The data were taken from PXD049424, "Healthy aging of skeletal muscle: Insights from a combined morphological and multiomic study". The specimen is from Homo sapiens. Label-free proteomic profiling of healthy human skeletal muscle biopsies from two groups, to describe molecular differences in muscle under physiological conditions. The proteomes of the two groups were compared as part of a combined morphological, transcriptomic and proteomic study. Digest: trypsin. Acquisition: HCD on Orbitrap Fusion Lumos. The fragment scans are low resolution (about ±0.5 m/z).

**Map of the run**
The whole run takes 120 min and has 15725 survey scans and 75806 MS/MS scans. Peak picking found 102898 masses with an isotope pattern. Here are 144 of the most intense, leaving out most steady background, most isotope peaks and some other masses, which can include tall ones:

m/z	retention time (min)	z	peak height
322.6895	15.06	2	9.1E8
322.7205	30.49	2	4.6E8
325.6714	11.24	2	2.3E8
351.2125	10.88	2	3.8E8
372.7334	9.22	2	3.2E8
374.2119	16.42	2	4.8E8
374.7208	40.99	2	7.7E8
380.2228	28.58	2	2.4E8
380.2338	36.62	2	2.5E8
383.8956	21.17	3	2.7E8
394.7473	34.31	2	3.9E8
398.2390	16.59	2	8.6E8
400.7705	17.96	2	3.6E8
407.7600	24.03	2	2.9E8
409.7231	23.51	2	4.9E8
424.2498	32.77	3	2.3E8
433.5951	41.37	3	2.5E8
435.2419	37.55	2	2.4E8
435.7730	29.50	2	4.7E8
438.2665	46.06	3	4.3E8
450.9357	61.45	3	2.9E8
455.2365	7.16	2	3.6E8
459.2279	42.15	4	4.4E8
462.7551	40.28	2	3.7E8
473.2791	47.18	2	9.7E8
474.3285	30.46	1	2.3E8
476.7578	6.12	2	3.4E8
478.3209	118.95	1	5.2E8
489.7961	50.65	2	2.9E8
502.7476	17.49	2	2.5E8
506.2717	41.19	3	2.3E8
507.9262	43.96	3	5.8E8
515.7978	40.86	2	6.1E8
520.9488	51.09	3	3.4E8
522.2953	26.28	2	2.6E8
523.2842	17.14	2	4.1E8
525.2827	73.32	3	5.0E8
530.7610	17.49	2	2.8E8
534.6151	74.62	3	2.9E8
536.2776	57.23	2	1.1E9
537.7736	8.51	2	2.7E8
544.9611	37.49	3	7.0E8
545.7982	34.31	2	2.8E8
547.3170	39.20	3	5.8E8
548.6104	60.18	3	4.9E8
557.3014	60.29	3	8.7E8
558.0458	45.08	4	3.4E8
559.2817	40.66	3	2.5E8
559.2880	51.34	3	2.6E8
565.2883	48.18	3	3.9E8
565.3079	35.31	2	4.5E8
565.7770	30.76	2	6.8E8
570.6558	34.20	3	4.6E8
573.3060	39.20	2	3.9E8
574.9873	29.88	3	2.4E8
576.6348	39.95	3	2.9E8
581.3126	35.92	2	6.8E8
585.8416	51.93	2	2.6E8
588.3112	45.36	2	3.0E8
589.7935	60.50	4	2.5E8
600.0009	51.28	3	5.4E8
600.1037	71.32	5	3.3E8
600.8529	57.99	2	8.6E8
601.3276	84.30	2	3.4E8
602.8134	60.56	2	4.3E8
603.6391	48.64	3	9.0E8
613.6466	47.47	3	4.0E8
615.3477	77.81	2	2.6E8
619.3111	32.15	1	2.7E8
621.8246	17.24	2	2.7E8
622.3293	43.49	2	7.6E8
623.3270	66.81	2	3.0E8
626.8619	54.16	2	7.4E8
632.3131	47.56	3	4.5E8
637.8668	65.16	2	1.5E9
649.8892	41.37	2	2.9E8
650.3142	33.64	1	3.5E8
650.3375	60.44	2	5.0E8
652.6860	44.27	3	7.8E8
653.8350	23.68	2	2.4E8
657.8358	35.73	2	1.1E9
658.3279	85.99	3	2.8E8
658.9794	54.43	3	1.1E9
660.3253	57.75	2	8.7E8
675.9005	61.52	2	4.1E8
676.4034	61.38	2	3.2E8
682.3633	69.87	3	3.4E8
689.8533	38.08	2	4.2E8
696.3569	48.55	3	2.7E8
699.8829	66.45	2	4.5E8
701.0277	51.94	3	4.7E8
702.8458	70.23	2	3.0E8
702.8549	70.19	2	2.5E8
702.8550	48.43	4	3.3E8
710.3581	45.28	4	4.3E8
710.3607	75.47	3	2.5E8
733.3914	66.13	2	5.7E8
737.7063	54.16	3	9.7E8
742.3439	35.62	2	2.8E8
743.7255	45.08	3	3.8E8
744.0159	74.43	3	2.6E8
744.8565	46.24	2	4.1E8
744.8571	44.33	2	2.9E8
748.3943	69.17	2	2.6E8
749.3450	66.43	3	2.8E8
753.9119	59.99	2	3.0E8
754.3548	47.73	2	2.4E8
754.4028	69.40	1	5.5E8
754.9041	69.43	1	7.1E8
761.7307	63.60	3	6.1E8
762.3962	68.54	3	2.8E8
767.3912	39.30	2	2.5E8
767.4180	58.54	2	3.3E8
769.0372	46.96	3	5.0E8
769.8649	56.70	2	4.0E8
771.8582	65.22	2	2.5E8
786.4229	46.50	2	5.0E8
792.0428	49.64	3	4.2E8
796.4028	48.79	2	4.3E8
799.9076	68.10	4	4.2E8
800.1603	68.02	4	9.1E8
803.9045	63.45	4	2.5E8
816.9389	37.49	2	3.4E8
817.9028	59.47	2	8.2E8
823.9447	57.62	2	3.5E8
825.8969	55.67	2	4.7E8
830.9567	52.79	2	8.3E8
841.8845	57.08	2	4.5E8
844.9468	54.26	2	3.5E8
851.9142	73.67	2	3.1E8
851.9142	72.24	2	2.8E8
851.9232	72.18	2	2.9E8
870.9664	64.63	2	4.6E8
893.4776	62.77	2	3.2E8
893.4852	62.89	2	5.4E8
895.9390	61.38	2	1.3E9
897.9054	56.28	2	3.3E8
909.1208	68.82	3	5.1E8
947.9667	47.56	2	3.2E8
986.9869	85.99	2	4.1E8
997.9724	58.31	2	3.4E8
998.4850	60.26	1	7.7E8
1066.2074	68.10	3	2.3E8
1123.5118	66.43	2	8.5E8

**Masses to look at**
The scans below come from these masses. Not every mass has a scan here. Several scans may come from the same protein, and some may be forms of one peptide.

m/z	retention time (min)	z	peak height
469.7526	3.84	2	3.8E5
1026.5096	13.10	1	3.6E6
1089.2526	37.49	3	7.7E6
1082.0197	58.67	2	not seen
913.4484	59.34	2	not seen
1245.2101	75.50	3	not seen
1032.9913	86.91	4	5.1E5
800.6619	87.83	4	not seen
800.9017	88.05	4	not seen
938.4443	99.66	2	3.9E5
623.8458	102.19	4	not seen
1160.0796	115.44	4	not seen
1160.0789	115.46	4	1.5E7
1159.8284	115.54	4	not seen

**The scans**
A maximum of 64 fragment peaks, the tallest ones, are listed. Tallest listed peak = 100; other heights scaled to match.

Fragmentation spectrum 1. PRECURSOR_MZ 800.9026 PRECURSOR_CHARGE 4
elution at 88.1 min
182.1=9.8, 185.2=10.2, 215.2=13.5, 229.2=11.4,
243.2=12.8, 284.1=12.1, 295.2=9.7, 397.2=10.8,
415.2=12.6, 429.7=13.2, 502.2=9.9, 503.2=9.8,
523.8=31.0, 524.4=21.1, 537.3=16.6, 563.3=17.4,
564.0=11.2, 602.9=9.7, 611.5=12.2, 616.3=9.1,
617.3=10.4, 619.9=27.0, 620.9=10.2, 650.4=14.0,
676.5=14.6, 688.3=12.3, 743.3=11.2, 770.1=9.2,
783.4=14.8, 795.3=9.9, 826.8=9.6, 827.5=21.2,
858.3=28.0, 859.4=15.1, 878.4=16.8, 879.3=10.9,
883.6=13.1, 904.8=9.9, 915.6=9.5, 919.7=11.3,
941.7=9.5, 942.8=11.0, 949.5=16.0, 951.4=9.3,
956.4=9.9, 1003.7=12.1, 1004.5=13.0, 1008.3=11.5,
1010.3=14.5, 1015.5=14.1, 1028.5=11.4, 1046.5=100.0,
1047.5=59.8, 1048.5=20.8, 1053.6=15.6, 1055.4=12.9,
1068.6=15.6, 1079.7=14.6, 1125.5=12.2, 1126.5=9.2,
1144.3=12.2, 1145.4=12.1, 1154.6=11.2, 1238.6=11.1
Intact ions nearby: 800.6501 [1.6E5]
Ranked matches: not identified

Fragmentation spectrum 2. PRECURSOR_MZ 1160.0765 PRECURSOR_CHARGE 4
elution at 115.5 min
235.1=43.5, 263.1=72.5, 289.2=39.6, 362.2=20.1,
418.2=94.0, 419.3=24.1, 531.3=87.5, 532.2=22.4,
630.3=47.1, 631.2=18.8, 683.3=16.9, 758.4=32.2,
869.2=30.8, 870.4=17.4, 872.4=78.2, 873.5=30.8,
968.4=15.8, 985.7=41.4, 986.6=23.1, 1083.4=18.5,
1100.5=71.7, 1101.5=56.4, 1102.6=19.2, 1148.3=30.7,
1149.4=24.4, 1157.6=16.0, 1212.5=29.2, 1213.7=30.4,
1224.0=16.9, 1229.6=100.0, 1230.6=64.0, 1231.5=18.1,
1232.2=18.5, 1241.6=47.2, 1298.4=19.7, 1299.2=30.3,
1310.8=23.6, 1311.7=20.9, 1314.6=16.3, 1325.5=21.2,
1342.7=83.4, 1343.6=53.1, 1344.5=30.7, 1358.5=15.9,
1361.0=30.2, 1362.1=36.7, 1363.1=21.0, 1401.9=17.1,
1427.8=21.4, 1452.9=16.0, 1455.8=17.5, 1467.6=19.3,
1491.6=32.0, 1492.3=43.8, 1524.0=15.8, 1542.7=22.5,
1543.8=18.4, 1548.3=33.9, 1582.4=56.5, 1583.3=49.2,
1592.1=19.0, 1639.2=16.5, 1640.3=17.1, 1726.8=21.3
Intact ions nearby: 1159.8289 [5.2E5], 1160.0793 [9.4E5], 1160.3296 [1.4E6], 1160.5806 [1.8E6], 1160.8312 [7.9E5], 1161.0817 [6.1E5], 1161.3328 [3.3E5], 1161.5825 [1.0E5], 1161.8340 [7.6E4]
Ranked matches:
#1 VYVSSFWPQEYKPDTHQELFLQEEISLLEDLNQVIENR as its M+1 isotope [70%]
#2 VYVSSFWPQEYKPDTHQELFLQ(+0.98)EEISLLEDLNQVIENR [5%]
Ions assigned for the leading candidate: [(289.2, "y2"), (418.2, "y3"), (531.3, "y4"), (630.3, "y5"), (758.4, "y6"), (872.4, "y7"), (985.7, "y8"), (1100.5, "y9"), (1229.6, "y10"), (1342.7, "y11"), (1542.7, "y13"), (263.1, "b2"), (362.2, "b3"), (683.3, "b6"), (1726.8, "b14"), (1241.6, "b20++"), (1298.4, "b21++"), (1362.1, "b22++"), (1491.6, "b24++"), (968.4, "y8-NH3"), (1083.4, "y9-NH3"), (1212.5, "y10-NH3"), (1582.4, "b26-H2O++"), (235.1, "a2"), (1455.8, "y12 or y24++"), (419.3, "y3 isotope"), (532.2, "y4 isotope"), (631.2, "y5 isotope"), (873.5, "y7 isotope"), (986.6, "y8 isotope"), (1101.5, "y9 isotope"), (1230.6, "y10 isotope"), (1343.6, "y11 isotope"), (1543.8, "y13 isotope")]

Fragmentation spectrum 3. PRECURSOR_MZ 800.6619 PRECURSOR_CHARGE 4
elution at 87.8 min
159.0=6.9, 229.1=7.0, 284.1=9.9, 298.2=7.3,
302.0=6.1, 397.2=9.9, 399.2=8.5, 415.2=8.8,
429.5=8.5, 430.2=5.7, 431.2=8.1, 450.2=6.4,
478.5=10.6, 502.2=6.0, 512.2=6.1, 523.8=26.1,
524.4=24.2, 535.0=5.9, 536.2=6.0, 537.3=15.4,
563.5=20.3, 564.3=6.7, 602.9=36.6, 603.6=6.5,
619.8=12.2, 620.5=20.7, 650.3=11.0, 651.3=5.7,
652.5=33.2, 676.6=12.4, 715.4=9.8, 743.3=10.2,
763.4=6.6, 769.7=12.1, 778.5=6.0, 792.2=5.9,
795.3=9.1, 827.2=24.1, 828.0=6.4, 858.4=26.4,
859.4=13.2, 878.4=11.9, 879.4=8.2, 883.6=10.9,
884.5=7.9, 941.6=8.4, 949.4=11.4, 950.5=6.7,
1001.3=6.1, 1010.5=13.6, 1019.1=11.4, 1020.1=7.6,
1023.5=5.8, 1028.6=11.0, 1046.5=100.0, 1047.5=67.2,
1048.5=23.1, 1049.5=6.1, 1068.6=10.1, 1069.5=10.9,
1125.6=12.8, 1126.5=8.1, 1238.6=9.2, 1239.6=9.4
Ranked matches:
#1 GHHVAQLDPLGILDADLDSSVPADIISSTDK [99%]
Ions assigned: [(450.2, "y4"), (537.3, "y5"), (650.3, "y6"), (763.4, "y7"), (878.4, "y8"), (949.4, "y9"), (1046.5, "y10"), (523.8, "y10++"), (431.2, "b4"), (502.2, "b5"), (743.3, "b7"), (858.4, "b8"), (478.5, "b9++"), (1125.6, "b11"), (563.5, "b11++"), (1238.6, "b12"), (619.8, "b12++"), (676.6, "b13++"), (769.7, "b15++"), (827.2, "b16++"), (883.6, "b17++"), (715.4, "a7"), (1068.6, "b21-H2O++ or b10"), (651.3, "y6 isotope"), (859.4, "b8 isotope"), (879.4, "y8 isotope"), (950.5, "y9 isotope"), (1047.5, "y10 isotope"), (1126.5, "b11 isotope")]

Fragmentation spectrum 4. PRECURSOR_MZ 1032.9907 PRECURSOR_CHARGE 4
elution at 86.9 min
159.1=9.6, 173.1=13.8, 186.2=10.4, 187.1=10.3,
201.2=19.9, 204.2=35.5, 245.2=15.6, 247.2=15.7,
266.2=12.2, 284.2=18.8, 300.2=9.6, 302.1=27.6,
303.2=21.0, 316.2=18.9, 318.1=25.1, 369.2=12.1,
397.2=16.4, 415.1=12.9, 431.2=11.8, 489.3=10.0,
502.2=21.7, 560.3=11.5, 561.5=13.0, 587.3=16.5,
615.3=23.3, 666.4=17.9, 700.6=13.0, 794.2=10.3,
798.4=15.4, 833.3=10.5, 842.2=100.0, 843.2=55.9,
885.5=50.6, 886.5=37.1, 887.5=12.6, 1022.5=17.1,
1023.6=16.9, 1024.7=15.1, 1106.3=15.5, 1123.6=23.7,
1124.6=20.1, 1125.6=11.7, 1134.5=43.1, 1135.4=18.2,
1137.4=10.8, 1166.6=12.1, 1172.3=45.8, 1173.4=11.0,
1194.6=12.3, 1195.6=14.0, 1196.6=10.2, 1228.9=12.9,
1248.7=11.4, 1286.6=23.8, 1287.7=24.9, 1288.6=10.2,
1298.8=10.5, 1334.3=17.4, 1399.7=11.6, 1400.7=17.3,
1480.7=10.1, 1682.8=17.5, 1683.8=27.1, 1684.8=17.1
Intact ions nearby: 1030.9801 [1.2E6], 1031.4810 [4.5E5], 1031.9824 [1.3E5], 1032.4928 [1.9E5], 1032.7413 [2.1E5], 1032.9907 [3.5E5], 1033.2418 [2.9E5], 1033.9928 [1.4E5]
Ranked matches:
#1 AEDEGIICVEGMAGGAVHIDYNCVPSVIYTHPEVAWVGK [90%]
Ions assigned: [(204.2, "y2"), (303.2, "y3"), (489.3, "y4"), (245.2, "y4++"), (560.3, "y5"), (885.5, "y8"), (1022.5, "y9"), (1123.6, "y10"), (1286.6, "y11"), (1399.7, "y12"), (700.6, "y12++"), (1682.8, "y15"), (842.2, "y15++"), (1195.6, "y21++"), (1134.5, "y32+++"), (1172.3, "y33+++"), (1228.9, "y35+++"), (201.2, "b2"), (316.2, "b3"), (502.2, "b5"), (615.3, "b6"), (186.2, "y2-H2O"), (1480.7, "y13-H2O"), (173.1, "a2"), (587.3, "a6"), (159.1, "immonium W"), (886.5, "y8 isotope"), (1124.6, "y10 isotope")]

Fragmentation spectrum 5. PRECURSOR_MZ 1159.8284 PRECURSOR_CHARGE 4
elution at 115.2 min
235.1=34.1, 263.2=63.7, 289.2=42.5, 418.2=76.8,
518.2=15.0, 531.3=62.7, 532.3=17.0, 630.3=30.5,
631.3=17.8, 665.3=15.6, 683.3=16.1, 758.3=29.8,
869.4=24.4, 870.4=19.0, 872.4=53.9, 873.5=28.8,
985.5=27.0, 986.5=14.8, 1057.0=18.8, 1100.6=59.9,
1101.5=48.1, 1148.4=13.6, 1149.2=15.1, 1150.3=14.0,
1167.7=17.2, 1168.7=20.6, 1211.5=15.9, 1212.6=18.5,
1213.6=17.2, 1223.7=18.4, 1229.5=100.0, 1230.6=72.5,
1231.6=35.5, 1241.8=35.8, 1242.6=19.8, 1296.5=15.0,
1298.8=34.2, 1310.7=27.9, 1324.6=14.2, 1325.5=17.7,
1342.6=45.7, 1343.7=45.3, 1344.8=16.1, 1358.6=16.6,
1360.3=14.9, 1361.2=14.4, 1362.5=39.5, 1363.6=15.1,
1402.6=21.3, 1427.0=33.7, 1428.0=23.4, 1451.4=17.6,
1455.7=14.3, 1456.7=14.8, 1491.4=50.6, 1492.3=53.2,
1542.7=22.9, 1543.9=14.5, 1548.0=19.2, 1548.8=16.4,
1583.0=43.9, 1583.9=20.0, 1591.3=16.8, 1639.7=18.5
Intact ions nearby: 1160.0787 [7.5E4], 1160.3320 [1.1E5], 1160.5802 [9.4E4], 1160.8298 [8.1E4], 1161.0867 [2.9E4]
Ranked matches:
#1 VYVSSFWPQEYKPDTHQELFLQEEISLLEDLNQVIENR [99%]
Ions assigned: [(289.2, "y2"), (418.2, "y3"), (531.3, "y4"), (630.3, "y5"), (758.3, "y6"), (872.4, "y7"), (985.5, "y8"), (1100.6, "y9"), (1229.5, "y10"), (1342.6, "y11"), (1542.7, "y13"), (263.2, "b2"), (683.3, "b6"), (869.4, "b7"), (1241.8, "b20++"), (1362.5, "b22++"), (1427.0, "b23++"), (1491.4, "b24++"), (1548.0, "b25++"), (1591.3, "b26++"), (1211.5, "y10-H2O"), (1212.6, "y10-NH3"), (1324.6, "y11-H2O"), (518.2, "b5-H2O"), (665.3, "b6-H2O"), (235.1, "a2"), (1358.6, "a11"), (1455.7, "y12 or y24++"), (532.3, "y4 isotope"), (873.5, "y7 isotope"), (986.5, "y8 isotope"), (1101.5, "y9 isotope"), (1213.6, "y10-NH3 isotope"), (1230.6, "y10 isotope"), (1343.7, "y11 isotope"), (1543.9, "y13 isotope")]

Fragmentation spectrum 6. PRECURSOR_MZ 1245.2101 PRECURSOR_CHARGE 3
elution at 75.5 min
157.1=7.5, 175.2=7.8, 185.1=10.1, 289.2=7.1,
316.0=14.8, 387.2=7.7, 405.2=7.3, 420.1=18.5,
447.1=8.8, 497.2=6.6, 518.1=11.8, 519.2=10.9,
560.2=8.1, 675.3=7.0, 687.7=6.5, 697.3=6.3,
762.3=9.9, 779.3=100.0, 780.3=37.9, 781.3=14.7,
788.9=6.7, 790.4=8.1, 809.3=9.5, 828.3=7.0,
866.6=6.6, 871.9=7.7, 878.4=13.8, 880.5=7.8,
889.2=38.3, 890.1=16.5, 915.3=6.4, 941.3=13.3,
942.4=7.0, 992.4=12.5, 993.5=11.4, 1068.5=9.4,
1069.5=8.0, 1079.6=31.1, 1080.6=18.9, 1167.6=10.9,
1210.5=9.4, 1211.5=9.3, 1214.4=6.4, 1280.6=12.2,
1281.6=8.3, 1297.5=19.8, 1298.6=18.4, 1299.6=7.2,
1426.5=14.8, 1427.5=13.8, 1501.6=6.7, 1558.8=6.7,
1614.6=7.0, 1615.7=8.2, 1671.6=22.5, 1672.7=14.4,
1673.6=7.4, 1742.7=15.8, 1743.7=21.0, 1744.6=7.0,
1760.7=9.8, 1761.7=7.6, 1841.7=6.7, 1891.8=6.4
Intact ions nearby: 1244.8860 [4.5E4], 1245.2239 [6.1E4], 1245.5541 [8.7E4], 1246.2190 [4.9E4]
Ranked matches:
#1 AIMMASQSLMC(+57.02)GHQDVMVAGGMESMSN(+0.98)VPYVMNR [45%]
#2 AIMMASQSLMC(+57.02)GHQDVMVAGGMESMSNVPYVMNR as its M+1 isotope [35%]
#3 AIMMASQSLMC(+57.02)GHQ(+0.98)DVMVAGGMESMSNVPYVMNR [10%]
Ions assigned for the leading candidate: [(175.2, "y1"), (289.2, "y2"), (420.1, "y3"), (519.2, "y4"), (779.3, "y6"), (878.4, "y7"), (497.2, "y8++"), (1298.6, "y11"), (1427.5, "y12"), (1615.7, "y14"), (1743.7, "y16"), (1501.6, "y27++"), (185.1, "b2"), (316.0, "b3"), (447.1, "b4"), (518.1, "b5"), (1760.7, "b16"), (1891.8, "b17"), (762.3, "y6-NH3"), (915.3, "b9-H2O"), (1742.7, "b16-H2O"), (1079.6, "b21-H2O++"), (780.3, "y6 isotope"), (1299.6, "y11 isotope"), (1744.6, "y16 isotope"), (1761.7, "b16 isotope")]

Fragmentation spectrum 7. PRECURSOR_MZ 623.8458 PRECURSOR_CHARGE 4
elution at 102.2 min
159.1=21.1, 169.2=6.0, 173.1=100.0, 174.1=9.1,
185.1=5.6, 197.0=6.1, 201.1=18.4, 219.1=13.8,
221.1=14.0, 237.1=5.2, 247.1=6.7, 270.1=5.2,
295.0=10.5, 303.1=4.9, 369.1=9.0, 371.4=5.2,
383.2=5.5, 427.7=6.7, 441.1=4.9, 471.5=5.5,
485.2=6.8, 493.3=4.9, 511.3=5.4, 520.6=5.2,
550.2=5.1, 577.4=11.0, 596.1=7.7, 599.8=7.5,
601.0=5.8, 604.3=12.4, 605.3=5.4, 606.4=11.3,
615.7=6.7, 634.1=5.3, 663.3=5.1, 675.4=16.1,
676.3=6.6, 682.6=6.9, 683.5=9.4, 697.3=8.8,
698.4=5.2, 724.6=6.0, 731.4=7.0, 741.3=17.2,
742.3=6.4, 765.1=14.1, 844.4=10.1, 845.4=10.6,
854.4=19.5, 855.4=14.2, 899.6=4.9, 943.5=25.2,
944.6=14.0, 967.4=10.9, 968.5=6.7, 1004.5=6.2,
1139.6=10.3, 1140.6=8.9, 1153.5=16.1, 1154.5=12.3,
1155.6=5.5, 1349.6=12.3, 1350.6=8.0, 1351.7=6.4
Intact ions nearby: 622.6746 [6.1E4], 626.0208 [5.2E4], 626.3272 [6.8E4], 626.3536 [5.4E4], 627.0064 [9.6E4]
Ranked matches:
#1 SIFVFTHVLVPVWIIHYYMK [99%]
Ions assigned: [(441.1, "y3"), (221.1, "y3++"), (604.3, "y4"), (741.3, "y5"), (371.4, "y5++"), (854.4, "y6"), (427.7, "y6++"), (967.4, "y7"), (1153.5, "y8"), (577.4, "y8++"), (1349.6, "y10"), (675.4, "y10++"), (899.6, "y14++"), (765.1, "y18+++"), (201.1, "b2"), (173.1, "a2"), (159.1, "immonium W"), (605.3, "y4 isotope"), (742.3, "y5 isotope"), (968.5, "y7 isotope"), (1154.5, "y8 isotope"), (1350.6, "y10 isotope")]

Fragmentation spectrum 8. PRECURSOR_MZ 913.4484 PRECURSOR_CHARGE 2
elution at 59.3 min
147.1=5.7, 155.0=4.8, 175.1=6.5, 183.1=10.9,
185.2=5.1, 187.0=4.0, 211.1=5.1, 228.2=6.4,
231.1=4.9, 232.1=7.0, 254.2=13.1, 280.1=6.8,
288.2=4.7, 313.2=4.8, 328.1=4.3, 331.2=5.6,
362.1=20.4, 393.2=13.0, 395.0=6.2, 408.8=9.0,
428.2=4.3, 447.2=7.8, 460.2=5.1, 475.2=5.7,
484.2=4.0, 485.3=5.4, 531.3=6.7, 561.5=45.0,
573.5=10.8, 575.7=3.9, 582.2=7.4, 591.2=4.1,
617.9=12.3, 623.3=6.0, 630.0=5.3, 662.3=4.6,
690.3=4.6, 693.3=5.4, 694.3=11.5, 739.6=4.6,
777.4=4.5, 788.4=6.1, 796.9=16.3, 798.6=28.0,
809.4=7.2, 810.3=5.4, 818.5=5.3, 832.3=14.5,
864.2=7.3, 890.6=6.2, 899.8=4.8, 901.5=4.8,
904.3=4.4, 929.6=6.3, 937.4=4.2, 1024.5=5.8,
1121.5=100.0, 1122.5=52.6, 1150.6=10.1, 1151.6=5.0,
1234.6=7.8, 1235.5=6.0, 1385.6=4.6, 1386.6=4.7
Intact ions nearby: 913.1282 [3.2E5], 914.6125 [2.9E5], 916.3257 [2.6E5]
Ranked matches:
#1 VMPIC(+47.98)LPSKDYAEVGR [90%]
Ions assigned: [(175.1, "y1"), (232.1, "y2"), (331.2, "y3"), (460.2, "y4"), (531.3, "y5"), (694.3, "y6"), (809.4, "y7"), (937.4, "y8"), (1024.5, "y9"), (1121.5, "y10"), (561.5, "y10++"), (1234.6, "y11"), (617.9, "y11++"), (1385.6, "y12"), (693.3, "y12++"), (798.6, "y14++"), (231.1, "b2"), (328.1, "b3"), (313.2, "y3-H2O"), (1122.5, "y10 isotope"), (1235.5, "y11 isotope"), (1386.6, "y12 isotope")]

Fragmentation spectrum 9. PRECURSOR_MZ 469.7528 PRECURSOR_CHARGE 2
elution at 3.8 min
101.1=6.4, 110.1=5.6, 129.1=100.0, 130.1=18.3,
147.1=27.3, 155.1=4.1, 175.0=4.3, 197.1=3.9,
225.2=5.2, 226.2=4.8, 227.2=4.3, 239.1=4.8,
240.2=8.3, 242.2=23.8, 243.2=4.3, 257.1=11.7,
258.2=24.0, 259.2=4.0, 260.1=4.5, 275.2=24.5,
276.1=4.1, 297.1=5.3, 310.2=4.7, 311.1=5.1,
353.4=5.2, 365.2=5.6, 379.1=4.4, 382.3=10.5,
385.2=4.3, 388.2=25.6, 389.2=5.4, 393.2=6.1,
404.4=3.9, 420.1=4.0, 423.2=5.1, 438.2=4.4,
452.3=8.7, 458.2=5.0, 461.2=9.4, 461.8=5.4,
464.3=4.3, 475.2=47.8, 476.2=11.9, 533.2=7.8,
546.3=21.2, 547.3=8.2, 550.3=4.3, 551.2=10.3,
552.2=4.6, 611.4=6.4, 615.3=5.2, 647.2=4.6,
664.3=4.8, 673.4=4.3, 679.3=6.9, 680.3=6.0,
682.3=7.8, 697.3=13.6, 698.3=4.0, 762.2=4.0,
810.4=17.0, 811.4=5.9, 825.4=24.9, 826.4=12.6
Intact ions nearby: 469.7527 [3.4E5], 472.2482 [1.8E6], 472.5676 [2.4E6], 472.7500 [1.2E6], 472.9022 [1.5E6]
Ranked matches:
#1 LKC(+47.98)ASLQK [90%]
Ions assigned: [(147.1, "y1"), (275.2, "y2"), (388.2, "y3"), (475.2, "y4"), (546.3, "y5"), (697.3, "y6"), (825.4, "y7"), (242.2, "b2"), (393.2, "b3"), (464.3, "b4"), (551.2, "b5"), (664.3, "b6"), (129.1, "y1-H2O"), (257.1, "y2-H2O"), (258.2, "y2-NH3"), (458.2, "y4-NH3"), (679.3, "y6-H2O"), (225.2, "b2-NH3"), (533.2, "b5-H2O"), (647.2, "b6-NH3"), (365.2, "a3"), (389.2, "y3 isotope"), (476.2, "y4 isotope"), (547.3, "y5 isotope"), (552.2, "b5 isotope"), (698.3, "y6 isotope"), (826.4, "y7 isotope")]

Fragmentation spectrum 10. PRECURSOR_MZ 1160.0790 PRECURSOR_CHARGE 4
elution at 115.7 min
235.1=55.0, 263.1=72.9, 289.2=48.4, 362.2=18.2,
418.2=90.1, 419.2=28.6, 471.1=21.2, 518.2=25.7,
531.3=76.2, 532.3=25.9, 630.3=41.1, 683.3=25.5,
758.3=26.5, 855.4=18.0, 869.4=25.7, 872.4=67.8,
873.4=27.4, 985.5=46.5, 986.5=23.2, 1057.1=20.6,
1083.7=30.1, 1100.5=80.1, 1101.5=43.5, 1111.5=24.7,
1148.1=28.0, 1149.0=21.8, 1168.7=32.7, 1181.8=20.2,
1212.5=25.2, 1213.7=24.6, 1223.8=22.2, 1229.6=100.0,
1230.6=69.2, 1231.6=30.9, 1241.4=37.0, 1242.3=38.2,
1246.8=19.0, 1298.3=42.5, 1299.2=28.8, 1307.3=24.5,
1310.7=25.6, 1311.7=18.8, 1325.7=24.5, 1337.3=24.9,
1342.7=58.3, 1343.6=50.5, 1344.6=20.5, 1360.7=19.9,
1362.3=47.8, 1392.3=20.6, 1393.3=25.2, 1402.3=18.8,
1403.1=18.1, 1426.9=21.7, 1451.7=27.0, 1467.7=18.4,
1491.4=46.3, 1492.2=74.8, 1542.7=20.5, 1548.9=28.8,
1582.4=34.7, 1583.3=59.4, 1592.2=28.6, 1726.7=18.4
Ranked matches:
#1 VYVSSFWPQEYKPDTHQELFLQEEISLLEDLNQVIENR as its M+1 isotope [85%]
Ions assigned: [(289.2, "y2"), (418.2, "y3"), (531.3, "y4"), (630.3, "y5"), (758.3, "y6"), (872.4, "y7"), (985.5, "y8"), (1100.5, "y9"), (1229.6, "y10"), (1342.7, "y11"), (1542.7, "y13"), (1181.8, "y29+++"), (263.1, "b2"), (362.2, "b3"), (683.3, "b6"), (869.4, "b7"), (1726.7, "b14"), (1111.5, "b18++"), (1241.4, "b20++"), (1298.3, "b21++"), (1362.3, "b22++"), (1426.9, "b23++"), (1491.4, "b24++"), (855.4, "y7-NH3"), (1212.5, "y10-NH3"), (1325.7, "y11-NH3"), (518.2, "b5-H2O"), (1582.4, "b26-H2O++"), (235.1, "a2"), (419.2, "y3 isotope"), (532.3, "y4 isotope"), (873.4, "y7 isotope"), (986.5, "y8 isotope"), (1101.5, "y9 isotope"), (1230.6, "y10 isotope"), (1343.6, "y11 isotope")]

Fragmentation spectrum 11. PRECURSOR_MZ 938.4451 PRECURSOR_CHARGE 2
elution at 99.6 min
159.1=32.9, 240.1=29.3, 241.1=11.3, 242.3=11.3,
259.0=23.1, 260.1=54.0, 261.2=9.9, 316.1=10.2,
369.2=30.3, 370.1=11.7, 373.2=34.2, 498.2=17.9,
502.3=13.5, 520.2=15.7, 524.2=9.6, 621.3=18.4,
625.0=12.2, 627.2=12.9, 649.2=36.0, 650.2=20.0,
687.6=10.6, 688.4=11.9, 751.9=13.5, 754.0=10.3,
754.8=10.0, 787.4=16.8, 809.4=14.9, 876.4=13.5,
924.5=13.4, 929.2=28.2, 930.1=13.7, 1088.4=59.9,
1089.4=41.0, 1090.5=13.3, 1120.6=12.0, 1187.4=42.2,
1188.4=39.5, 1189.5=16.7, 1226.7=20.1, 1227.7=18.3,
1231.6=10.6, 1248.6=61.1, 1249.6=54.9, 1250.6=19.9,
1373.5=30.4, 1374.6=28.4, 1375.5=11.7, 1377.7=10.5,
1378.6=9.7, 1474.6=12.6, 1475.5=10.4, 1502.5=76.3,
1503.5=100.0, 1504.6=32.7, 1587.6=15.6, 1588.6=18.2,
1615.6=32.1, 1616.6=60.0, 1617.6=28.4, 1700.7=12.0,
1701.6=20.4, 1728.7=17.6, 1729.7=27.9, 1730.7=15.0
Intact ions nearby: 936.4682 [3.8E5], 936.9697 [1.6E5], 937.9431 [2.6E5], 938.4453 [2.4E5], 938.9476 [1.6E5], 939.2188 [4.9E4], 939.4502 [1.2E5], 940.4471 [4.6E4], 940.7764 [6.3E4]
Ranked matches: no peptide assigned

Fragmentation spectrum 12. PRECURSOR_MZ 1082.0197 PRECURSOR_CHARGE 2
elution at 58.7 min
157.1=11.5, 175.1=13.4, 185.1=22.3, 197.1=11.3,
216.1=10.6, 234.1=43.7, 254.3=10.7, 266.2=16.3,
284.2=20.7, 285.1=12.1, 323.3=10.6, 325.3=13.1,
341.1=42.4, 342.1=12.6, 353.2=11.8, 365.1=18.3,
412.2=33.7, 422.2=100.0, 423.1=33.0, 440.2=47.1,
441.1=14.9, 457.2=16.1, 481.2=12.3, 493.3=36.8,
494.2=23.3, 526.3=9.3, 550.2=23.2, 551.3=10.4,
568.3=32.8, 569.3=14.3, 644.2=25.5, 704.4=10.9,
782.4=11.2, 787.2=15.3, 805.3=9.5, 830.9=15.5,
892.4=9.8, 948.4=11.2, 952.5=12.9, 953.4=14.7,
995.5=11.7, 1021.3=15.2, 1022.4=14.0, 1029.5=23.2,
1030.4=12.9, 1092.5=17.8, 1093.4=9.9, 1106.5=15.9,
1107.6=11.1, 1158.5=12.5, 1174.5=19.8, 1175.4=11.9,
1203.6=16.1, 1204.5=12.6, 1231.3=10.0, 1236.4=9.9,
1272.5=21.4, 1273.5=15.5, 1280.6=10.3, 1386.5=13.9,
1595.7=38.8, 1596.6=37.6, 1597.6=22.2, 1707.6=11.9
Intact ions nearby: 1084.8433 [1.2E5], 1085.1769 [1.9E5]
Ranked matches:
#1 SPVGVQPILNEHTFC(+47.98)AGMSK [90%]
Ions assigned: [(234.1, "y2"), (365.1, "y3"), (422.2, "y4"), (493.3, "y5"), (644.2, "y6"), (892.4, "y8"), (1158.5, "y10"), (1272.5, "y11"), (1595.7, "y14"), (185.1, "b2"), (284.2, "b3"), (341.1, "b4"), (440.2, "b5"), (568.3, "b6"), (216.1, "y2-H2O"), (266.2, "b3-H2O"), (550.2, "b6-H2O"), (157.1, "a2"), (412.2, "a5"), (1106.5, "a11"), (1029.5, "y9 or y19-H2O++"), (423.1, "y4 isotope"), (441.1, "b5 isotope"), (569.3, "b6 isotope"), (1273.5, "y11 isotope"), (1596.6, "y14 isotope")]

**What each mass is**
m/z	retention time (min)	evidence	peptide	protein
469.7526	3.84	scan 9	LKC(+47.98)ASLQK	ALB
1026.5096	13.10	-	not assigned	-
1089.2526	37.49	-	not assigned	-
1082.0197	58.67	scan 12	SPVGVQPILNEHTFC(+47.98)AGMSK	HP
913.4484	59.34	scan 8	VMPIC(+47.98)LPSKDYAEVGR	HP
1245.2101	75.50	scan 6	AIMMASQSLMC(+57.02)GHQDVMVAGGMESMSN(+0.98)VPYVMNR (modification uncertain)	ACAT1
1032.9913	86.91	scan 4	AEDEGIICVEGMAGGAVHIDYNCVPSVIYTHPEVAWVGK	DLD
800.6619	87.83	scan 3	GHHVAQLDPLGILDADLDSSVPADIISSTDK	OGDH
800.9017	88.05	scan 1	not assigned	-
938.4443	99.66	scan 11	not assigned	-
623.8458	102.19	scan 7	SIFVFTHVLVPVWIIHYYMK	NDUFB6
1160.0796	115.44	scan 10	VYVSSFWPQEYKPDTHQELFLQEEISLLEDLNQVIENR as its M+1 isotope	SRL
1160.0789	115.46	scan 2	VYVSSFWPQEYKPDTHQELFLQEEISLLEDLNQVIENR as its M+1 isotope (uncertain)	SRL, if the peptide is right
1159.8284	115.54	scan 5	VYVSSFWPQEYKPDTHQELFLQEEISLLEDLNQVIENR	SRL

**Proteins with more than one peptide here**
- Scans 8 and 12: 2 peptides of Haptoglobin (HP, P00738). These scans cover residues 262-277 and 326-345 of its 406 residues.